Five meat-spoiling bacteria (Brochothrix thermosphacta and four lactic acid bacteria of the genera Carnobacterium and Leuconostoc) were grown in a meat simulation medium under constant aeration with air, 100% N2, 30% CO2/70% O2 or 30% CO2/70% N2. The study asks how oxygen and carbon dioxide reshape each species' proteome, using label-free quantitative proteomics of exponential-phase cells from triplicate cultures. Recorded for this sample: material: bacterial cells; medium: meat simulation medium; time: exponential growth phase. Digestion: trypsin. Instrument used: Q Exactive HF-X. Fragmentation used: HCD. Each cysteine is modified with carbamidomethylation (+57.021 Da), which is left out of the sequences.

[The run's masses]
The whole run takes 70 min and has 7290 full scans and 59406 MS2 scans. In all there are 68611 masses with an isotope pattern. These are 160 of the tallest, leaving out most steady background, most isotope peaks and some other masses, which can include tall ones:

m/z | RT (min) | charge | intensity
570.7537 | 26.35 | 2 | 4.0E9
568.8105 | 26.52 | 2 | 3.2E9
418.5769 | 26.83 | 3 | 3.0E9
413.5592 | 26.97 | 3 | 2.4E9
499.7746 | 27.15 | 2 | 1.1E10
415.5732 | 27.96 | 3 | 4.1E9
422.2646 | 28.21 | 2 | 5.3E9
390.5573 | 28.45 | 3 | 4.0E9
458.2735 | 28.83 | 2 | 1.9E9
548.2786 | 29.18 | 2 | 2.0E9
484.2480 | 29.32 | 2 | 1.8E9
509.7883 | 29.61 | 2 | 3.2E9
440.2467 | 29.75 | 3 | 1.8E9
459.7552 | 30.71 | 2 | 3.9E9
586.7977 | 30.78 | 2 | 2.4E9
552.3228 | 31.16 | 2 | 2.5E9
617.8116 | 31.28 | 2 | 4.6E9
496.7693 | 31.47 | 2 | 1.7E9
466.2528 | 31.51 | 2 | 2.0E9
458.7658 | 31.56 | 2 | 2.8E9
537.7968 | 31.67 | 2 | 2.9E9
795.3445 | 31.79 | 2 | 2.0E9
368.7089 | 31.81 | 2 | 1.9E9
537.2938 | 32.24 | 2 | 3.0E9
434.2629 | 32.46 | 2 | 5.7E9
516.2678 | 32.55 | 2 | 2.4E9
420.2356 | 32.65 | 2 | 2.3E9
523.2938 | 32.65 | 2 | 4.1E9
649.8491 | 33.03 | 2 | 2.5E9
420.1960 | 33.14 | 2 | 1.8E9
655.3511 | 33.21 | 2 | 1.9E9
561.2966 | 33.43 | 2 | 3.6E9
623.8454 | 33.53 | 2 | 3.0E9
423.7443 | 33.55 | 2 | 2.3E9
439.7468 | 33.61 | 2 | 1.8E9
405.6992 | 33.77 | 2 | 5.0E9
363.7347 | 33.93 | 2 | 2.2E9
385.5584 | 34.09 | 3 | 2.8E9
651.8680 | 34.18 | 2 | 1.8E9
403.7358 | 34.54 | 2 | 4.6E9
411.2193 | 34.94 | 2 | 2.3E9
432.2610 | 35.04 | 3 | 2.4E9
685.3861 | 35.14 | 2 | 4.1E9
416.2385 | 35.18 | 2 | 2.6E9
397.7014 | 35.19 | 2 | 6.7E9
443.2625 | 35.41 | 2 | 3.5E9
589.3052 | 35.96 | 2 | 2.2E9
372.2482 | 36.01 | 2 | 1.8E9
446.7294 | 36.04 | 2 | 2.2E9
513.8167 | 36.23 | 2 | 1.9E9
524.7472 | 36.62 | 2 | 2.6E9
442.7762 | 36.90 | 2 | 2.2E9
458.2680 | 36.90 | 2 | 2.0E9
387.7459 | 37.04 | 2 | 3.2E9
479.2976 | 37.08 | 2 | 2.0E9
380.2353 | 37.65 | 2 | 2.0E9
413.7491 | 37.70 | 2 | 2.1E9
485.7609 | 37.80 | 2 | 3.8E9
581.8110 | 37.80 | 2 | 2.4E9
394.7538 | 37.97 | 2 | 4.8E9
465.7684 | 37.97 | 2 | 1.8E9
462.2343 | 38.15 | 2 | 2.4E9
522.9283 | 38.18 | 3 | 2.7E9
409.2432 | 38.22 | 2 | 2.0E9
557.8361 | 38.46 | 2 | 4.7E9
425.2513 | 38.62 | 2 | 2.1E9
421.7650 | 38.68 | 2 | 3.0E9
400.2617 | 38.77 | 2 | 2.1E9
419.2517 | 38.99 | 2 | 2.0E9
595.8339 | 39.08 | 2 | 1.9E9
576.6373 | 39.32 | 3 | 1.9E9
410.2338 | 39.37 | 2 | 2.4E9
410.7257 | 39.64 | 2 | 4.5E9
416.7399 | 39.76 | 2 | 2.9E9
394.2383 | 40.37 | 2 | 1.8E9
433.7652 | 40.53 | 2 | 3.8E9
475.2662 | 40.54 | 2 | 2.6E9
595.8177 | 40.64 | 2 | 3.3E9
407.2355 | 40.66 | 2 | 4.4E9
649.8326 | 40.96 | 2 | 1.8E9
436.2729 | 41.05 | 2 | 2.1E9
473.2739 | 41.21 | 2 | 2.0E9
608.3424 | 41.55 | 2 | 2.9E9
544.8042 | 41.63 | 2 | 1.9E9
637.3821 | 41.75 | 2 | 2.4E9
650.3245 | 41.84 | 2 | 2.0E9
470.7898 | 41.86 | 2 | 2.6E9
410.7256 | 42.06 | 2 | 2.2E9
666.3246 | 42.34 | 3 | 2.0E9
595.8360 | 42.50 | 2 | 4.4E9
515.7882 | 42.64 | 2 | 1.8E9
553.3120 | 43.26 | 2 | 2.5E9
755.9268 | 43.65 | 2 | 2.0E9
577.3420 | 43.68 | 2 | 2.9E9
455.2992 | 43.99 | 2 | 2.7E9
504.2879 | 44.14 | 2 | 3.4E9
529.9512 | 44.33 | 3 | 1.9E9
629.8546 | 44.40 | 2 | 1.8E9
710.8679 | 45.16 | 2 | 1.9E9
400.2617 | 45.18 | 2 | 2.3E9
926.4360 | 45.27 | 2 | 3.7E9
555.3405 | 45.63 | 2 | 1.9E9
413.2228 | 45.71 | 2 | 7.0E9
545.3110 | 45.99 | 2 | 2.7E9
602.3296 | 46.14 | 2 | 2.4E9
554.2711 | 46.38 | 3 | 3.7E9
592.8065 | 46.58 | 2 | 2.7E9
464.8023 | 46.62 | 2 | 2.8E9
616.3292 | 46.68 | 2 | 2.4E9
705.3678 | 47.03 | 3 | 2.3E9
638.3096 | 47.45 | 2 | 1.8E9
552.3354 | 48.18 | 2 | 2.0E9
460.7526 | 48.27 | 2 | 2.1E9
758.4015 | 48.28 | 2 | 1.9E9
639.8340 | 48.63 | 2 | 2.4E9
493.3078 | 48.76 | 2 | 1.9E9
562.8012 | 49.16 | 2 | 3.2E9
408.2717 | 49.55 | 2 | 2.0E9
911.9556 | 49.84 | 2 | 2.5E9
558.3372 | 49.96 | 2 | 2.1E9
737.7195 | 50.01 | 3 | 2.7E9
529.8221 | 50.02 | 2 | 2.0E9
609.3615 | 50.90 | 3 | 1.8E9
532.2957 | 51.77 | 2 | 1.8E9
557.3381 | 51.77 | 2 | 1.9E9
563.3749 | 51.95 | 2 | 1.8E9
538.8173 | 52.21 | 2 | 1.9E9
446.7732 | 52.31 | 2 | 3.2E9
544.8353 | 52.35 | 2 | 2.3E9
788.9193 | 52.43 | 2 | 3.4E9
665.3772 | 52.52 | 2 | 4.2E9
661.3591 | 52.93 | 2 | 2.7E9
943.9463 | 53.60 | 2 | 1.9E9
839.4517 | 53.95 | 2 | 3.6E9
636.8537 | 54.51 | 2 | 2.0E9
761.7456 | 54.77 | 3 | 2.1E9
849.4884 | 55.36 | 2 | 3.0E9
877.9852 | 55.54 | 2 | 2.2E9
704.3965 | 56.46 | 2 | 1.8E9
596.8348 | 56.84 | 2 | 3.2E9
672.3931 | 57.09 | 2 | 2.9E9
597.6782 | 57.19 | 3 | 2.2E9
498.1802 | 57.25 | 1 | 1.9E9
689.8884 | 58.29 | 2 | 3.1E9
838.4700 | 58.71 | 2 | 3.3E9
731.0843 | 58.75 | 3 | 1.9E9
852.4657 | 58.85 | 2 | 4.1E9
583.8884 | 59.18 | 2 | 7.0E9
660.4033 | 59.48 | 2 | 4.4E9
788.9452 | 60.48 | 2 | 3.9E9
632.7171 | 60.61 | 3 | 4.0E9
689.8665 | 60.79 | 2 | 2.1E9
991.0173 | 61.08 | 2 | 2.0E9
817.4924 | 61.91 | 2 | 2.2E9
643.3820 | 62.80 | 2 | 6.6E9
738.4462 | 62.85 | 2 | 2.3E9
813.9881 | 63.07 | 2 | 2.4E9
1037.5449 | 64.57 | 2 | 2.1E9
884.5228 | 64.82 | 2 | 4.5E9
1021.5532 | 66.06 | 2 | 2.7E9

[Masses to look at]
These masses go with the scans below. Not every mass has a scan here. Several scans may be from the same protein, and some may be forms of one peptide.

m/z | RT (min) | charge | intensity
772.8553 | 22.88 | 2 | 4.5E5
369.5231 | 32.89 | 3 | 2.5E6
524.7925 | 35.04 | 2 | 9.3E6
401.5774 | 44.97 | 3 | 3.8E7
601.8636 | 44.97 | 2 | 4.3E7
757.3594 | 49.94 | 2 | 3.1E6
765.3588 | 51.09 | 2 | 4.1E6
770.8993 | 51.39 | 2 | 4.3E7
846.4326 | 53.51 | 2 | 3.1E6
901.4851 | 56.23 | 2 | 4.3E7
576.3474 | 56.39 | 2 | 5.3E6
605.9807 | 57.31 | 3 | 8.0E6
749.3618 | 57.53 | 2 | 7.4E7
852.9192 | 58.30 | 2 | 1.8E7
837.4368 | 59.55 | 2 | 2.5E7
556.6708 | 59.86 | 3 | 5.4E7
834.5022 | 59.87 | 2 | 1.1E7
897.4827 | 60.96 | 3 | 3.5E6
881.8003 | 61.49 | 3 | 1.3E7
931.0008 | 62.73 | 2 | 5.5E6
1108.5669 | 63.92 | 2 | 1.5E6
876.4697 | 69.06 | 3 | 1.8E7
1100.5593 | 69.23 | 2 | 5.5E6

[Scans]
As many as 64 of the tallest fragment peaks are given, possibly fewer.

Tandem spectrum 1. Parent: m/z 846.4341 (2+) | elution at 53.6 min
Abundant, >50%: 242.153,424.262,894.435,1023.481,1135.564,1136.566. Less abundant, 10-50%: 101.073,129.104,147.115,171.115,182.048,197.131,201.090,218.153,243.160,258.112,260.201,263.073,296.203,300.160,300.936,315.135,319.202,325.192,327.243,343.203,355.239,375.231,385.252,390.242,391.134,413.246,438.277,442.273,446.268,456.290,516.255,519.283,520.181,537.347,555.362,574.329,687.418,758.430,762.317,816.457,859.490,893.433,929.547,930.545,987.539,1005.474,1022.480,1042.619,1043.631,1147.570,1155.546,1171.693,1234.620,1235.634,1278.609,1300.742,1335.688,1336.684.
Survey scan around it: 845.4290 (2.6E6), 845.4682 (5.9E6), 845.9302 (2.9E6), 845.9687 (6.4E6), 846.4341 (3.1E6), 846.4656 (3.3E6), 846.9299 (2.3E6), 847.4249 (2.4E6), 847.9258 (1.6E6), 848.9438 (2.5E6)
Matched peaks:
mz,ion
147.115,y1 +K
260.201,y2 +L
375.231,y3 +D
446.268,y4 +A
574.329,y5 +Q
687.418,y6 +L
816.457,y7 +E
929.547,y8 +I
263.073,b2 +DM[Oxidation]
391.134,b3 +Q
520.181,b4 +E
762.317,b6 +Q[Deamidated]L
129.104,y1-H2O
101.073,imm(Q)
930.545,y8 isotope
Suggested sequence: DM[Oxidation]QEQ[Deamidated]LIELQADLK via the M+1 peak, more likely than not; or DM[Oxidation]QEQLIELQADLK via the M+2 peak, less likely
The 1 Da shift has two readings: isotope or deamidation.

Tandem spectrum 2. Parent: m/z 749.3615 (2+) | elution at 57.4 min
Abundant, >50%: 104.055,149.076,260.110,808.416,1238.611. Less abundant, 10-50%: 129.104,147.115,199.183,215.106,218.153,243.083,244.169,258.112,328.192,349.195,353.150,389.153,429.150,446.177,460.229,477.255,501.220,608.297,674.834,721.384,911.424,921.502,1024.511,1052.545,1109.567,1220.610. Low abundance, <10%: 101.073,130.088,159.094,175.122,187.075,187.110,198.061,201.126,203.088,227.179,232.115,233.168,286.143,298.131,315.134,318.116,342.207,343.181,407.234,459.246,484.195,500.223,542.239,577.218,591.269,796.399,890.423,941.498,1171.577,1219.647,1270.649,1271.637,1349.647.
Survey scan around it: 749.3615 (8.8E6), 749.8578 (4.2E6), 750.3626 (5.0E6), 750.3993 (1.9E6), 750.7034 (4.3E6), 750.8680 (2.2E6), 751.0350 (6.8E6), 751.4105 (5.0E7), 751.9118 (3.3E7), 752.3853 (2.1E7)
Matched peaks:
mz,ion
147.115,y1 +K
218.153,y2 +A
349.195,y3 +M
477.255,y4 +Q
608.297,y5 +M
721.384,y6 +L
808.416,y7 +S
921.502,y8 +L
1052.545,y9 +M
1109.567,y10 +G
1238.611,y11 +E
260.110,b2 +MQ
389.153,b3 +E
446.177,b4 +G
577.218,b5 +M
890.423,b8 +LSL
129.104,y1-H2O
130.088,y1-NH3
201.126,y2-NH3
459.246,y4-H2O
460.229,y4-NH3
591.269,y5-NH3
1220.610,y11-H2O
1349.647,y12-NH3
674.834,y12-H2O 2+
243.083,b2-NH3
429.150,b4-NH3
232.115,a2
187.075,EG internal
203.088,MA internal
258.112,QE internal
315.134,QEG internal
318.116,EGM internal
101.073,imm(Q)
104.055,imm(M)
Suggested sequence: MQEGMLSLMQMAK, almost certain

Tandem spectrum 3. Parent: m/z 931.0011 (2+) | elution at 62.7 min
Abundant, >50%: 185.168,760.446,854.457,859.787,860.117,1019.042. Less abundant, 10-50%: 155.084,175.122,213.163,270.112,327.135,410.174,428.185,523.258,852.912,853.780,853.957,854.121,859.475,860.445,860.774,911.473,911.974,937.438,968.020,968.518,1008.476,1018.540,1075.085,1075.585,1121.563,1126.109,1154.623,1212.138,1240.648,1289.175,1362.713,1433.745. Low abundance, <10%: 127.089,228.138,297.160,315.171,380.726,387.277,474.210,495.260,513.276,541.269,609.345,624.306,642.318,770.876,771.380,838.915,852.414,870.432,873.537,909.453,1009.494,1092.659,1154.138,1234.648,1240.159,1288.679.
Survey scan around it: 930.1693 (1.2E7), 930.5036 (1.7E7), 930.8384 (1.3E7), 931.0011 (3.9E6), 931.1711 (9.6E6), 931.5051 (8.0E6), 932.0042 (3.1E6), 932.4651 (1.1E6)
Matched peaks:
mz,ion
937.438,y8
1008.476,y9 +A
1121.563,y10 +L
1234.648,y11 +I
1362.713,y13 +GA
1433.745,y14 +A
228.138,b3 +GIG
315.171,b4 +S
297.160,b4-H2O
609.345,b8-H2O
Suggested sequence: GIGSIAGAILAGDQDFIDK, highly likely

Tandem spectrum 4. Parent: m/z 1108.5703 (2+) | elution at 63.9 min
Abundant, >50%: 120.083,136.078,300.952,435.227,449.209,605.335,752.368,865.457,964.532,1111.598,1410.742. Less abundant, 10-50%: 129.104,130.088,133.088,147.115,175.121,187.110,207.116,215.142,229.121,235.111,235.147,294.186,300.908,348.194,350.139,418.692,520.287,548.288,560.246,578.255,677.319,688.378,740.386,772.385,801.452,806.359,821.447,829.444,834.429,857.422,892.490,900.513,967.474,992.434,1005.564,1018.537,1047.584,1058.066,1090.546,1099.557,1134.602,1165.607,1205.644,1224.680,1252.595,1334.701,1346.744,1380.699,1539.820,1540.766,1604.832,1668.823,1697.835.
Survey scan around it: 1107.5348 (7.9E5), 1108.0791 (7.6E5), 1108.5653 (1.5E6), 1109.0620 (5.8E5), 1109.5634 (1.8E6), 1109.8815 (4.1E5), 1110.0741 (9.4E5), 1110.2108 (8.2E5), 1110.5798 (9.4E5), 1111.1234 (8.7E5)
Matched peaks:
mz,ion
147.115,y1 +K
348.194,y4 +GSG
435.227,y5 +S
605.335,y7 +GL
752.368,y8 +M[Oxidation]
865.457,y9 +I
964.532,y10 +V
1111.598,y11 +F
1224.680,y12 +I
1410.742,y14 +GE
1539.820,y15 +E
1668.823,y16 +E
187.110,b2 +VS
449.209,b4 +FD
548.288,b5 +V
677.319,b6 +E
806.359,b7 +E
992.434,b9 +GE
1252.595,b11 +IF
129.104,y1-H2O
130.088,y1-NH3
801.452,y9-CH4SO
1346.744,y14-CH4SO
1604.832,y16-CH4SO
520.287,a5
1099.557,precursor-H2O 2+
207.116,SF-CO internal
229.121,VE internal
235.111,SF internal
350.139,SFD internal
120.083,imm(F)
Suggested sequence: VSFDVEEGEIFVIM[Oxidation]GLSGSGK, highly likely

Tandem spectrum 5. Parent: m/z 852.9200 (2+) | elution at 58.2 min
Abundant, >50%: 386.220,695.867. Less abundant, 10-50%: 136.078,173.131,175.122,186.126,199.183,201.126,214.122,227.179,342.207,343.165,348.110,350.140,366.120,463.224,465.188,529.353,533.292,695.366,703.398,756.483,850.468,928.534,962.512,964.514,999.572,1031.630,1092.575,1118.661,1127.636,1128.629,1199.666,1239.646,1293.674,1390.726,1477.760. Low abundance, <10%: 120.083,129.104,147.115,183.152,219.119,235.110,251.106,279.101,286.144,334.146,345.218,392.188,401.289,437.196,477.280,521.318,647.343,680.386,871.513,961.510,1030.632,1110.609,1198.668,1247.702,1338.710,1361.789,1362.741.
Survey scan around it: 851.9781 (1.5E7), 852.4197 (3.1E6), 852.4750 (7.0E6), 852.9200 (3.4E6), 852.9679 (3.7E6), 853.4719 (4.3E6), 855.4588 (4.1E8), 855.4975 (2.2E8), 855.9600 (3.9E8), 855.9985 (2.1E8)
Matched peaks:
mz,ion
175.122,y1 +R
386.220,y3 +PN
533.292,y4 +F
703.398,y6 +GL
850.468,y7 +F
964.514,y8 +N
1092.575,y9 +Q
1239.646,y10 +F
1338.710,y11 +V
366.120,b3 +MSM[Oxidation]
465.188,b4 +V
348.110,b3-H2O
437.196,a4
334.146,SM[Oxidation]V internal
120.083,imm(F)
Suggested sequence: MSM[Oxidation]VFQNFGLFPNR via the M+1 peak, more likely than not; or M[Oxidation]SMVFQNFGLFPNR via the M+1 peak, less likely
The site of the modification is ambiguous.

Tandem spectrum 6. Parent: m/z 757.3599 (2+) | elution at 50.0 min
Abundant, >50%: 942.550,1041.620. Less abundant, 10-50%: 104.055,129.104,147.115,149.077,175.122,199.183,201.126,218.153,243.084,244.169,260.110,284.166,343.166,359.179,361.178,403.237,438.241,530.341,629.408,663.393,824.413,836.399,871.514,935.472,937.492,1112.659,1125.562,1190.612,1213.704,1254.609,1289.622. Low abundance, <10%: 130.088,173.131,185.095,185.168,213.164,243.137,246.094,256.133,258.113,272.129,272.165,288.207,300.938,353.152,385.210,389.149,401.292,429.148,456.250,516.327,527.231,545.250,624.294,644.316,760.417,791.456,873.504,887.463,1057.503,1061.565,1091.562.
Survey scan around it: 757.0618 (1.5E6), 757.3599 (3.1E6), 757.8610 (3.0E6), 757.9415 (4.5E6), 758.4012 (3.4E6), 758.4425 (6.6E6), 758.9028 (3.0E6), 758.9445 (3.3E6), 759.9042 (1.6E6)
Relative to scan 2, this peptide measures about 16.00 Da heavier. Recurring here: that scan's b2, y1 and y2. Moved by the same mass: scan 2's y5 to 624.294, y7 to 824.413, y8 to 937.492, y10 to 1125.562, y11 to 1254.609.
Matched peaks:
mz,ion
147.115,y1 +K
218.153,y2 +A
624.294,y5 +M[Oxidation]QM
824.413,y7 +SL
937.492,y8 +L
1125.562,y10 +GM
1254.609,y11 +E
260.110,b2 +MQ
129.104,y1-H2O
130.088,y1-NH3
201.126,y2-NH3
760.417,y7-CH4SO
873.504,y8-CH4SO
1061.565,y10-CH4SO
1190.612,y11-CH4SO
243.084,b2-NH3
429.148,b4-NH3
104.055,imm(M)
Suggested sequence: MQEGMLSLM[Oxidation]QMAK, about even; or MQEGMLSLMQM[Oxidation]AK, about even
The site of the modification is ambiguous.
Probably co-isolated: LSTTAVANQVELIR, 2+, precursor 757.94. Ions: y1 175.122, y2 288.207, y3 401.292, y4 530.341, y5 629.408, y7 871.514, y8 942.550, y9 1041.620, y10 1112.659, y11 1213.704

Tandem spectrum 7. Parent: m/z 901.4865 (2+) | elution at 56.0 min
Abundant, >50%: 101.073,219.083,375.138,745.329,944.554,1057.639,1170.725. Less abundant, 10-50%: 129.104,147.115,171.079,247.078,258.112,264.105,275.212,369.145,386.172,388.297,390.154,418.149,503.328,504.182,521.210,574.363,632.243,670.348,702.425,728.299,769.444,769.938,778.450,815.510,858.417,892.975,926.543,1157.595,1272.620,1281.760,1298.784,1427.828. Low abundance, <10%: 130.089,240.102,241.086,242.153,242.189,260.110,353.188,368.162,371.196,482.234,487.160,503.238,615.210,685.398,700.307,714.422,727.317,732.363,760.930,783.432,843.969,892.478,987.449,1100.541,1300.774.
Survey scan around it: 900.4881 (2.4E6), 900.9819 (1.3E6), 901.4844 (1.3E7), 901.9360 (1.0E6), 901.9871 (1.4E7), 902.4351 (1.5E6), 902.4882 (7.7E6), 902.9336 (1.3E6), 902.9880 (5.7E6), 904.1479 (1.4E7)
Matched peaks:
mz,ion
147.115,y1 +K
275.212,y2 +K
388.297,y3 +L
503.328,y4 +D
574.363,y5 +A
702.425,y6 +Q
815.510,y7 +L
944.554,y8 +E
1057.639,y9 +I
1170.725,y10 +L
1298.784,y11 +Q
1427.828,y12 +E
714.422,y12 2+
778.450,y13 2+ +Q
843.969,y14 2+ +M
247.078,b2 +DM
375.138,b3 +Q
504.182,b4 +E
632.243,b5 +Q
745.329,b6 +L
858.417,b7 +I
987.449,b8 +E
1100.541,b9 +L
129.104,y1-H2O
130.089,y1-NH3
685.398,y6-NH3
926.543,y8-H2O
1281.760,y11-NH3
769.444,y13-H2O 2+
769.938,y13-NH3 2+
487.160,b4-NH3
615.210,b5-NH3
727.317,b6-H2O
728.299,b6-NH3
219.083,a2
892.478,precursor-H2O 2+
892.975,precursor-NH3 2+
240.102,QE-H2O internal
242.153,QL internal
242.189,LK internal
258.112,QE internal
260.110,MQ internal
353.188,EQL-H2O internal
368.162,QEQ-H2O internal
371.196,EQL internal
386.172,QEQ internal
101.073,imm(Q)
Suggested sequence: DMQEQLIELQADLKK, almost certain

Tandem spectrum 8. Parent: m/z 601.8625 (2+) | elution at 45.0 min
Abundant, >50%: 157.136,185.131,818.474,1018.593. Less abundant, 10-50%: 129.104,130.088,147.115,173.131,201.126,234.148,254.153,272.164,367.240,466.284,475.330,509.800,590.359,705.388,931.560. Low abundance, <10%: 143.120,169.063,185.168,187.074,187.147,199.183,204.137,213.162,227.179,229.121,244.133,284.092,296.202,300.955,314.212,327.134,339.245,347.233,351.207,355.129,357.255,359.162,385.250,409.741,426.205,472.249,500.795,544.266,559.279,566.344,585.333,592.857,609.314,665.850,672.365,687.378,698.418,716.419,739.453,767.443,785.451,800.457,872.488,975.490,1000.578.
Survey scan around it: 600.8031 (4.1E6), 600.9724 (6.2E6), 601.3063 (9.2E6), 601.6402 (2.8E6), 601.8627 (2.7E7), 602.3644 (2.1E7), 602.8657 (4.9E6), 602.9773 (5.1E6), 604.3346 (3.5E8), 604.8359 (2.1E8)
Matched peaks:
mz,ion
147.115,y1 +K
234.148,y2 +S
347.233,y3 +L
475.330,y4 +K
590.359,y5 +D
705.388,y6 +D
818.474,y7 +L
409.741,y7 2+
931.560,y8 +L
466.284,y8 2+
1018.593,y9 +S
509.800,y9 2+
566.344,y10 2+ +L
185.131,b2 +AL
272.164,b3 +S
385.250,b4 +L
129.104,y1-H2O
130.088,y1-NH3
687.378,y6-H2O
800.457,y7-H2O
1000.578,y9-H2O
500.795,y9-H2O 2+
254.153,b3-H2O
367.240,b4-H2O
157.136,a2
357.255,a4
592.857,precursor-H2O 2+
173.131,LS-CO internal
199.183,LL-CO internal
201.126,LS internal
227.179,LL internal
229.121,LD internal
244.133,DK internal
296.202,LSL-H2O internal
314.212,LSL internal
359.162,DDK internal
472.249,LDDK internal
Suggested sequence: ALSLLDDKLSK, almost certain

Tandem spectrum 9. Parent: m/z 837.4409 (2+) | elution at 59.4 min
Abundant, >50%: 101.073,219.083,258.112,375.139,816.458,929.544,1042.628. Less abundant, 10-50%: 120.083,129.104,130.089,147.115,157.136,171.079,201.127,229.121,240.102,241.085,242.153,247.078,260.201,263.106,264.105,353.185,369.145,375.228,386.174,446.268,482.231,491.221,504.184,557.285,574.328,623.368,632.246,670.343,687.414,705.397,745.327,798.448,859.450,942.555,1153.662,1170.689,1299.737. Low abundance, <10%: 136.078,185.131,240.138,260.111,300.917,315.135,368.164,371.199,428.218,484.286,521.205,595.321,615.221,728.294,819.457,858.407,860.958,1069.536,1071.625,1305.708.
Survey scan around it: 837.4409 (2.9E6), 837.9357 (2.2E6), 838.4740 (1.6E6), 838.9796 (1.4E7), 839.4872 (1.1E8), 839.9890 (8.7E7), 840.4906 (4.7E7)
Compared with scan 7, this peptide measures about 128.09 Da lighter. The peaks in common include that scan's b2, b3, b4, b5, b6, b7 and y1. Moved by the same mass: scan 7's y3 to 260.201 (y2 here), y4 to 375.228 (y3 here), y5 to 446.268 (y4 here), y6 to 574.328 (y5 here), y7 to 687.414 (y6 here).
Matched peaks:
mz,ion
147.115,y1 +K
260.201,y2 +L
375.228,y3 +D
446.268,y4 +A
574.328,y5 +Q
687.414,y6 +L
816.458,y7 +E
929.544,y8 +I
1042.628,y9 +L
1170.689,y10 +Q
1299.737,y11 +E
247.078,b2 +DM
375.139,b3 +Q
504.184,b4 +E
632.246,b5 +Q
745.327,b6 +L
858.407,b7 +I
129.104,y1-H2O
130.089,y1-NH3
798.448,y7-H2O
1153.662,y10-NH3
705.397,y12-H2O 2+
615.221,b5-NH3
219.083,a2
201.127,DL-CO internal
229.121,DL internal
240.102,QE-H2O internal
242.153,QL internal
258.112,QE internal
260.111,MQ internal
315.135,QAD internal
353.185,EQL-H2O internal
368.164,QEQ-H2O internal
371.199,EQL internal
386.174,QEQ internal
428.218,LQAD internal
484.286,EQLI internal
101.073,imm(Q)
Suggested sequence: DMQEQLIELQADLK, almost certain

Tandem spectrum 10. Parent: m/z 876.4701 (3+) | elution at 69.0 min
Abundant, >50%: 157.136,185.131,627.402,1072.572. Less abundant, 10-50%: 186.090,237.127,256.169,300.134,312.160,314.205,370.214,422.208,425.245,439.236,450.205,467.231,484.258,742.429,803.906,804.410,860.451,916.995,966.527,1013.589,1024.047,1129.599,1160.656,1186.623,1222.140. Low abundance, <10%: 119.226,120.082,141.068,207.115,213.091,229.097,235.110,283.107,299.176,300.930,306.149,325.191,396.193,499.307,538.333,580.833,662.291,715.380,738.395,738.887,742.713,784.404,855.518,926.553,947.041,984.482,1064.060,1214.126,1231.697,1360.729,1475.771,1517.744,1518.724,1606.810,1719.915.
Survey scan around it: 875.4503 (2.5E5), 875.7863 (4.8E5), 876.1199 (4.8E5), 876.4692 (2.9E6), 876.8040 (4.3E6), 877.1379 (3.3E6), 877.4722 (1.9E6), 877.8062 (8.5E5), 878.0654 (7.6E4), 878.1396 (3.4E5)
Matched peaks:
mz,ion
627.402,y5
314.205,y5 2+
742.429,y6 +D
855.518,y7 +L
926.553,y8 +A
1013.589,y9 +S
1160.656,y10 +F
580.833,y10 2+
1231.697,y11 +A
1360.729,y12 +E
1475.771,y13 +D
738.395,y13 2+
1606.810,y14 +M
803.906,y14 2+
860.451,y15 2+ +L
916.995,y16 2+ +L
966.527,y17 2+ +V
1024.047,y18 2+ +D
1072.572,y19 2+ +P
1129.599,y20 2+ +N
1186.623,y21 2+ +N
1222.140,y22 2+ +A
185.131,b2 +AL
256.169,b3 +A
370.214,b4 +N
484.258,b5 +N
1064.060,y19-NH3 2+
467.231,b5-NH3
157.136,a2
186.090,AN internal
207.115,FS-CO internal
213.091,PD internal
229.097,NN internal
235.110,FS internal
299.176,LAN internal
300.134,ANN internal
306.149,AFS internal
312.160,PDV internal
325.191,PLN internal
425.245,PDVL internal
538.333,PDVLL internal
120.082,imm(F)
804.410,y14 2+ isotope
Suggested sequence: ALANNPDVLLMDEAFSALDPLNRK, almost certain

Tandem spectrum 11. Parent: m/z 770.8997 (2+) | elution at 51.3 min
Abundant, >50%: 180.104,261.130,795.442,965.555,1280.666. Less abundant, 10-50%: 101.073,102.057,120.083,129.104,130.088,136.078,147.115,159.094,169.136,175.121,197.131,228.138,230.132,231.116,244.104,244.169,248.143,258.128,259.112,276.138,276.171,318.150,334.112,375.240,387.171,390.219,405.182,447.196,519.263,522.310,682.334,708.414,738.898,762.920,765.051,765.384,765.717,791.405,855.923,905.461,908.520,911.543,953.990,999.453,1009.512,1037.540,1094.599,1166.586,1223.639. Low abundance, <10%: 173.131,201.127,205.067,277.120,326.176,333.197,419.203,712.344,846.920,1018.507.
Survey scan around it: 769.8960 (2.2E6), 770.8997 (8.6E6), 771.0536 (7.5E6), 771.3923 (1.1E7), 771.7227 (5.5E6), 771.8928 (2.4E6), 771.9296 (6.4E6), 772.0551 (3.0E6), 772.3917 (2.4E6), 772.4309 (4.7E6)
Matched peaks:
mz,ion
175.121,y1 +R
276.171,y2 +T
375.240,y3 +V
522.310,y4 +F
708.414,y6 +SV
795.442,y7 +S
965.555,y9 +GL
1094.599,y10 +E
1223.639,y11 +E
1280.666,y12 +G
261.130,b2 +LM[Oxidation]
318.150,b3 +G
447.196,b4 +E
197.131,b2-CH4SO
419.203,a4
738.898,precursor-CH4SO 2+
334.112,M[Oxidation]GE internal
102.057,imm(E)
120.083,imm(F)
Suggested sequence: LM[Oxidation]GEEGLSSVFVTR, almost certain
Probably co-isolated: QFEPVEGTEKEELLYEGWK, 3+, precursor 771.06. Ions: y1 147.115, b2 276.138, y2 333.197, y3 390.219, b3 405.182, y4 519.263, y8 1037.540, y9 1166.586

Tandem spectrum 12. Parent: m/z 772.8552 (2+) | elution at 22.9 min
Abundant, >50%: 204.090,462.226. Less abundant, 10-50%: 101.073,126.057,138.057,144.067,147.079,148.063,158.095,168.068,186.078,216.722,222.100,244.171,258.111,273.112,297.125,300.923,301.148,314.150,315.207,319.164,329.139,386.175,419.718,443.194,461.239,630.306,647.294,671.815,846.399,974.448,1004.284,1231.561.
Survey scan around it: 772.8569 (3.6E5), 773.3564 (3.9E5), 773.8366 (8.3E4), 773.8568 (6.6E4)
Matched peaks: no ion series assigned
Suggested sequence: unknown

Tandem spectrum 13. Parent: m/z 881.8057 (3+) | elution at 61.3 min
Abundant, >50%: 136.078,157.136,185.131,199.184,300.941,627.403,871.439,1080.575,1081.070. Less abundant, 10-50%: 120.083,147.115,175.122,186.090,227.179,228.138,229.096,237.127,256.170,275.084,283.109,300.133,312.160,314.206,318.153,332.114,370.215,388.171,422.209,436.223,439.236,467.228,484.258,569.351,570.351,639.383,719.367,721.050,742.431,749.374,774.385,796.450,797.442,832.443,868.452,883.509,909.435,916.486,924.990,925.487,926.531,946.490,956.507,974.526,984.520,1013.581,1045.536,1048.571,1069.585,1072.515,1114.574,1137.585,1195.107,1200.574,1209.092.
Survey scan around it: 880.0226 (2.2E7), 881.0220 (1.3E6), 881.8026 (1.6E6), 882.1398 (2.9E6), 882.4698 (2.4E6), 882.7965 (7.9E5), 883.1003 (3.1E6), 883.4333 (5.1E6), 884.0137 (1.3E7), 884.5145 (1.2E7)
Compared with scan 10, the neutral mass is about 16.01 Da heavier. The peaks in common include scan 10's b2, b3, b4, b5, y5, y5 2+, y6 and y9. Moved by the same mass, divided by the ion's charge: that scan's y15 2+ to 868.452, y16 2+ to 924.990, y17 2+ to 974.526, y19 2+ to 1080.575, y20 2+ to 1137.585.
Matched peaks:
mz,ion
147.115,y1 +K
627.403,y5
314.206,y5 2+
742.431,y6 +D
1013.581,y9 +SAL
868.452,y15 2+
924.990,y16 2+ +L
974.526,y17 2+ +V
1080.575,y19 2+ +PD
1137.585,y20 2+ +N
185.131,b2 +AL
256.170,b3 +A
370.215,b4 +N
484.258,b5 +N
916.486,y16-NH3 2+
1048.571,y19-CH4SO 2+
467.228,b5-NH3
157.136,a2
300.133,ANN internal
312.160,PDV internal
120.083,imm(F)
925.487,y16 2+ isotope
1081.070,y19 2+ isotope
Suggested sequence: ALANNPDVLLM[Oxidation]DEAFSALDPLNRK, highly likely

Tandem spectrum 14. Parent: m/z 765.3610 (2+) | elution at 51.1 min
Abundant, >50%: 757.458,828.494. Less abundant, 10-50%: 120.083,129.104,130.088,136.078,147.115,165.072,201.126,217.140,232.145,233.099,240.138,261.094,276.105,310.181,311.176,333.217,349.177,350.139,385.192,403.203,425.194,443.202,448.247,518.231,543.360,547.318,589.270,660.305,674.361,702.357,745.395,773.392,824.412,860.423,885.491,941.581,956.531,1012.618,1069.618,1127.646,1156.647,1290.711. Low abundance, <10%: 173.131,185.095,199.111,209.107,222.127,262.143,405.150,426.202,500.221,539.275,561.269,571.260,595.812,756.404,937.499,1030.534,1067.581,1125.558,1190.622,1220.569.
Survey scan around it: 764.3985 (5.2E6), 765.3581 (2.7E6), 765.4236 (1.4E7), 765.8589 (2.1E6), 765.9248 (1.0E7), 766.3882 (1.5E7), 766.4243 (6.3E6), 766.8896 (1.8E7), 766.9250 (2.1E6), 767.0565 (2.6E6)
Matched peaks:
mz,ion
147.115,y1 +K
824.412,y7
937.499,y8 +L
1125.558,y10 +GM
276.105,b2 +M[Oxidation]Q
405.150,b3 +E
129.104,y1-H2O
130.088,y1-NH3
201.126,y2-NH3
Suggested sequence: M[Oxidation]QEGMLSLM[Oxidation]QMAK, more likely than not; or M[Oxidation]QEGMLSLMQM[Oxidation]AK, less likely
The site of the modification is ambiguous.

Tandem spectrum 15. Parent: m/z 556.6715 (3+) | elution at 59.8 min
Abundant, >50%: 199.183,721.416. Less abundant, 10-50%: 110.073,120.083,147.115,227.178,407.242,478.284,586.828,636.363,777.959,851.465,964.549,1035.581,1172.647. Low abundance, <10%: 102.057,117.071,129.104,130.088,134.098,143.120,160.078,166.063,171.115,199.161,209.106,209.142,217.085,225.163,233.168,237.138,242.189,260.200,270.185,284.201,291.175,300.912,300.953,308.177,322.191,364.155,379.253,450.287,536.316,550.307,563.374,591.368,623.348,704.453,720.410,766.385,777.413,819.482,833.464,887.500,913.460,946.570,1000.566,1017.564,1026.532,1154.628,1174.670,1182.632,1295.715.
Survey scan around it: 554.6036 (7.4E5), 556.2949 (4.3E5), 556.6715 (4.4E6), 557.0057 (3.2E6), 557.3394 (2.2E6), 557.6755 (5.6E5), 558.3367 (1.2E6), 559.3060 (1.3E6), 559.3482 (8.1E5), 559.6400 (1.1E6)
Matched peaks:
mz,ion
147.115,y1 +K
260.200,y2 +I
536.316,y4 +EF
623.348,y5 +S
851.465,y7 +EV
964.549,y8 +L
1035.581,y9 +A
1172.647,y10 +H
586.828,y10 2+
636.363,y11 2+ +V
721.416,y13 2+ +GI
777.959,y14 2+ +I
227.178,b2 +LI
284.201,b3 +G
704.453,b7
129.104,y1-H2O
130.088,y1-NH3
242.189,y2-H2O
1154.628,y10-H2O
199.183,a2
143.120,IG-CO internal
171.115,IG internal
209.106,HA internal
209.142,VH-CO internal
217.085,SE internal
237.138,VH internal
270.185,GIV internal
308.177,VHA internal
322.191,HAL internal
364.155,SEF internal
102.057,imm(E)
110.073,imm(H)
120.083,imm(F)
Suggested sequence: LIGIVHALEVSEFIK, almost certain

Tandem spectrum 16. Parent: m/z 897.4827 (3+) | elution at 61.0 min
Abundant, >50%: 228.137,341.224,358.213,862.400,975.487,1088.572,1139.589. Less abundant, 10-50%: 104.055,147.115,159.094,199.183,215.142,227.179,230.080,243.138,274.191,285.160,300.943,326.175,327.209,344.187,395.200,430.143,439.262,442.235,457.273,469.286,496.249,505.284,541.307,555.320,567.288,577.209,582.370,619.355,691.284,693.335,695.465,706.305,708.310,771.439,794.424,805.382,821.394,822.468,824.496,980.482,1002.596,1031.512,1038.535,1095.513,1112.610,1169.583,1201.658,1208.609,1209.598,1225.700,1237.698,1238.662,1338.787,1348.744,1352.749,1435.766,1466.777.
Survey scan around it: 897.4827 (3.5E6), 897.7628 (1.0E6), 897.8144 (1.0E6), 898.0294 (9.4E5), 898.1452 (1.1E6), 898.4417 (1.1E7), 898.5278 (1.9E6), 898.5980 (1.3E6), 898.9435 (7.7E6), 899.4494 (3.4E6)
Matched peaks:
mz,ion
147.115,y1 +K
395.200,y3 +M[Oxidation]T
496.249,y4 +T
567.288,y5 +A
794.424,y7 +NL
980.482,y9 +GE
1095.513,y10 +D
1208.609,y11 +L
227.179,b2 +LL
341.224,b3 +N
469.286,b4 +Q
582.370,b5 +L
824.496,b7 +IE
1237.698,b12
1031.512,y10-CH4SO
199.183,a2
104.055,imm(M)
Suggested sequence: LLNQLIEPTSGAMLLDGENLATM[Oxidation]TK via the M+1 peak, almost certain

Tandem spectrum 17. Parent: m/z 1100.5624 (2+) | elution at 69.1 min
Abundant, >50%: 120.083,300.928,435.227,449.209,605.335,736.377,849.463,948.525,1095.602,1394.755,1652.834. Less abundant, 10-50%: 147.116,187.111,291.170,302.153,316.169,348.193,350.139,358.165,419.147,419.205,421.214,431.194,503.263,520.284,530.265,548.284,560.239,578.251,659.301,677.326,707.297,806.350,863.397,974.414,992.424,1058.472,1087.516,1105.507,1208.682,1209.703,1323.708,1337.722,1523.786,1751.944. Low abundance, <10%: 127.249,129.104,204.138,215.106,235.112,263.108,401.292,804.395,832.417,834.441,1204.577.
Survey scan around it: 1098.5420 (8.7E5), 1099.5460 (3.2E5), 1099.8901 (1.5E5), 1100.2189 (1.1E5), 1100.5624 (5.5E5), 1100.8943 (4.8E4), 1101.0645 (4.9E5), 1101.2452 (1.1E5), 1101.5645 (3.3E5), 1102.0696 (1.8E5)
Relative to scan 4, this peptide measures about 16.02 Da lighter. The peaks in common include that scan's b4, b5, b6, b9, y1, y4, y5 and y7. Shifted by that mass: scan 4's y10 to 948.525, y11 to 1095.602, y12 to 1208.682, y14 to 1394.755, y15 to 1523.786.
Matched peaks:
mz,ion
147.116,y1 +K
204.138,y2 +G
291.170,y3 +S
348.193,y4 +G
435.227,y5 +S
605.335,y7 +GL
736.377,y8 +M
849.463,y9 +I
948.525,y10 +V
1095.602,y11 +F
1208.682,y12 +I
1337.722,y13 +E
1394.755,y14 +G
1523.786,y15 +E
1652.834,y16 +E
187.111,b2 +VS
449.209,b4 +FD
548.284,b5 +V
677.326,b6 +E
863.397,b8 +EG
992.424,b9 +E
1105.507,b10 +I
129.104,y1-H2O
316.169,b3-H2O
431.194,b4-H2O
530.265,b5-H2O
974.414,b9-H2O
1087.516,b10-H2O
421.214,a4
520.284,a5
215.106,DV internal
235.112,SF internal
263.108,FD internal
350.139,SFD internal
358.165,VEE internal
120.083,imm(F)
Suggested sequence: VSFDVEEGEIFVIMGLSGSGK, almost certain

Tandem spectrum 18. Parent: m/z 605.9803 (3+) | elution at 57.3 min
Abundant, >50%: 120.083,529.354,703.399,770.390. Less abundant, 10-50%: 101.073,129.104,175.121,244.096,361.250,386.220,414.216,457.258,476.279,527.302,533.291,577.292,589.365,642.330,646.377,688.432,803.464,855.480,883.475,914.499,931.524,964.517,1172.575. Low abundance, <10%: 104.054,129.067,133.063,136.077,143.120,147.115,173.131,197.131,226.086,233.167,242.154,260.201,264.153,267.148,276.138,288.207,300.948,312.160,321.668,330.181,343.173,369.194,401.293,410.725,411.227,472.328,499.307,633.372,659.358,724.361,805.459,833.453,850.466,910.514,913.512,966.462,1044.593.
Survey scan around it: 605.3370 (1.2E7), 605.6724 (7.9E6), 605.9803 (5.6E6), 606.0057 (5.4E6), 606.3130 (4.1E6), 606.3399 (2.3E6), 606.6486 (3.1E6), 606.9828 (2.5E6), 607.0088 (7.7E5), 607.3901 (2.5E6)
Matched peaks:
mz,ion
175.121,y1 +R
386.220,y3 +PN
533.291,y4 +F
267.148,y4 2+
646.377,y5 +L
703.399,y6 +G
850.466,y7 +F
964.517,y8 +N
577.292,b5
724.361,b6 +F
966.462,b8 +QN
642.330,b11 2+ +FGL
369.194,y3-NH3
770.390,y13-NH3 2+
101.073,imm(Q)
104.054,imm(M)
120.083,imm(F)
Suggested sequence: KMSMVFQNFGLFPNR, almost certain

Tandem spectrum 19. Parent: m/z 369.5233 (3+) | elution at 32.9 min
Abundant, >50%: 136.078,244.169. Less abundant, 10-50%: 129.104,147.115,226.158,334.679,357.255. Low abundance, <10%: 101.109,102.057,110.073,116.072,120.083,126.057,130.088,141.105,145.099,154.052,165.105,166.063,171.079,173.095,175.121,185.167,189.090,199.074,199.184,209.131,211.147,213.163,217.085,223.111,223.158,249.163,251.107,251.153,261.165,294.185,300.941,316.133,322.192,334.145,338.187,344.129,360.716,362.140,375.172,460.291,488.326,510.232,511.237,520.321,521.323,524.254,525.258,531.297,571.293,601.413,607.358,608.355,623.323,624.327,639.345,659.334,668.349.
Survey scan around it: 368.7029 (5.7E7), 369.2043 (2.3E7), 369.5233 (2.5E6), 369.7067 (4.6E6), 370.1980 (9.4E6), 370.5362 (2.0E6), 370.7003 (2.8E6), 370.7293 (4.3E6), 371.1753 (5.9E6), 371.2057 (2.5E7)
Matched peaks:
mz,ion
147.115,y1 +K
659.334,y6
173.095,b2 +TA
130.088,y1-NH3
145.099,a2
110.073,imm(H)
120.083,imm(F)
Suggested sequence: TAFQFGNHGK, more likely than not

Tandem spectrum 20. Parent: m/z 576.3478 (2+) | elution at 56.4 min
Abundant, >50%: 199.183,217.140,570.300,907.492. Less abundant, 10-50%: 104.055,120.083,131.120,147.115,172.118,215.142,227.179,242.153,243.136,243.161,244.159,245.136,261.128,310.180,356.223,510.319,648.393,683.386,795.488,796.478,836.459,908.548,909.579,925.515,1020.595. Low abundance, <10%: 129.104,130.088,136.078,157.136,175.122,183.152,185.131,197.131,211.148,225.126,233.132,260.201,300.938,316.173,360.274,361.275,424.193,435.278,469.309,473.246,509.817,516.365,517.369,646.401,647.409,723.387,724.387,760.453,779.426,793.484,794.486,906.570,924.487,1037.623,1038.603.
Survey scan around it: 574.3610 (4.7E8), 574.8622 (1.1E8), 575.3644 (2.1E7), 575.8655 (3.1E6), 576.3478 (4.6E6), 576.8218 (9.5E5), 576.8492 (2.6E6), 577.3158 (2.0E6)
Matched peaks:
mz,ion
147.115,y1 +K
310.180,y2 +Y
473.246,y3 +Y
570.300,y4 +P
683.386,y5 +L
796.478,y6 +I
925.515,y7 +E
1038.603,y8 +L
227.179,b2 +LL
356.223,b3 +E
469.309,b4 +I
129.104,y1-H2O
130.088,y1-NH3
1020.595,y8-H2O
199.183,a2
183.152,LP-CO internal
211.148,LP internal
215.142,LE-CO internal
225.126,LE-H2O internal
233.132,PY-CO internal
243.136,LE internal
261.128,PY internal
424.193,PYY internal
136.078,imm(Y)
Suggested sequence: LLEILPYYK, almost certain
Probably co-isolated: MLAGMNVFIR, 2+, precursor 576.31. Ions: y1 175.122, b2 245.136, b3 316.173, y3 435.278, y5 648.393, y7 836.459, y8 907.492

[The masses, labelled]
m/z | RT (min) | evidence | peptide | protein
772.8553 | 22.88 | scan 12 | no label | -
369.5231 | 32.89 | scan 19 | TAFQFGNHGK (uncertain) | Low specificity L-threonine aldolase (A0A1D2LWJ5), if the peptide is right
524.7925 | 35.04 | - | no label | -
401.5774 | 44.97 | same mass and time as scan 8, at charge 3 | ALSLLDDKLSK | opuAA
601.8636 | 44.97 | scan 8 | ALSLLDDKLSK | opuAA
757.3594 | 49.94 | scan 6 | MQEGMLSLM[Oxidation]QMAK (site uncertain) | accD
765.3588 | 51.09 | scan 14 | M[Oxidation]QEGMLSLM[Oxidation]QMAK (site uncertain) | accD
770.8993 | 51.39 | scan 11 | LM[Oxidation]GEEGLSSVFVTR | opuAA
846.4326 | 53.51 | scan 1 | DM[Oxidation]QEQ[Deamidated]LIELQADLK via the M+1 peak (uncertain) | opuAA
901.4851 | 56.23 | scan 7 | DMQEQLIELQADLKK | opuAA
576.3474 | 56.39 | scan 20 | LLEILPYYK | Low specificity L-threonine aldolase (A0A1D2LWJ5)
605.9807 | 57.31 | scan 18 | KMSMVFQNFGLFPNR | opuAA
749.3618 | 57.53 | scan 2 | MQEGMLSLMQMAK | accD
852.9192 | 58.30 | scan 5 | MSM[Oxidation]VFQNFGLFPNR via the M+1 peak (site uncertain) | opuAA
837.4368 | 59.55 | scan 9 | DMQEQLIELQADLK | opuAA
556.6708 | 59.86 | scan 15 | LIGIVHALEVSEFIK | opuAA
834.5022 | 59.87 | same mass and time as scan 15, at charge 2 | LIGIVHALEVSEFIK | opuAA
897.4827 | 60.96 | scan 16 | LLNQLIEPTSGAMLLDGENLATM[Oxidation]TK via the M+1 peak | opuAA
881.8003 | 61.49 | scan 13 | ALANNPDVLLM[Oxidation]DEAFSALDPLNRK | opuAA
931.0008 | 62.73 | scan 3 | GIGSIAGAILAGDQDFIDK | Low specificity L-threonine aldolase (A0A1D2LWJ5)
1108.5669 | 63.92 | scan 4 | VSFDVEEGEIFVIM[Oxidation]GLSGSGK | opuAA
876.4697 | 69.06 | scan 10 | ALANNPDVLLMDEAFSALDPLNRK | opuAA
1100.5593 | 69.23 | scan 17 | VSFDVEEGEIFVIMGLSGSGK | opuAA

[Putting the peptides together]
- Scans 1, 4, 5, 7, 8, 9, 10, 11, 13, 15, 16, 17 and 18: 10 peptides of Quaternary amine transport ATP-binding protein (opuAA, A0A1D2KA31). These scans cover residues 20-30, 46-66, 72-96, 106-120, 177-215, 298-311 and 315-329 of its 394 residues.
- Scans 3 and 20: 2 peptides of Low specificity L-threonine aldolase (CNY62_08480, A0A1D2LWJ5). These scans cover residues 178-186 and 206-224 of its 357 residues. Scan 19 may belong here too.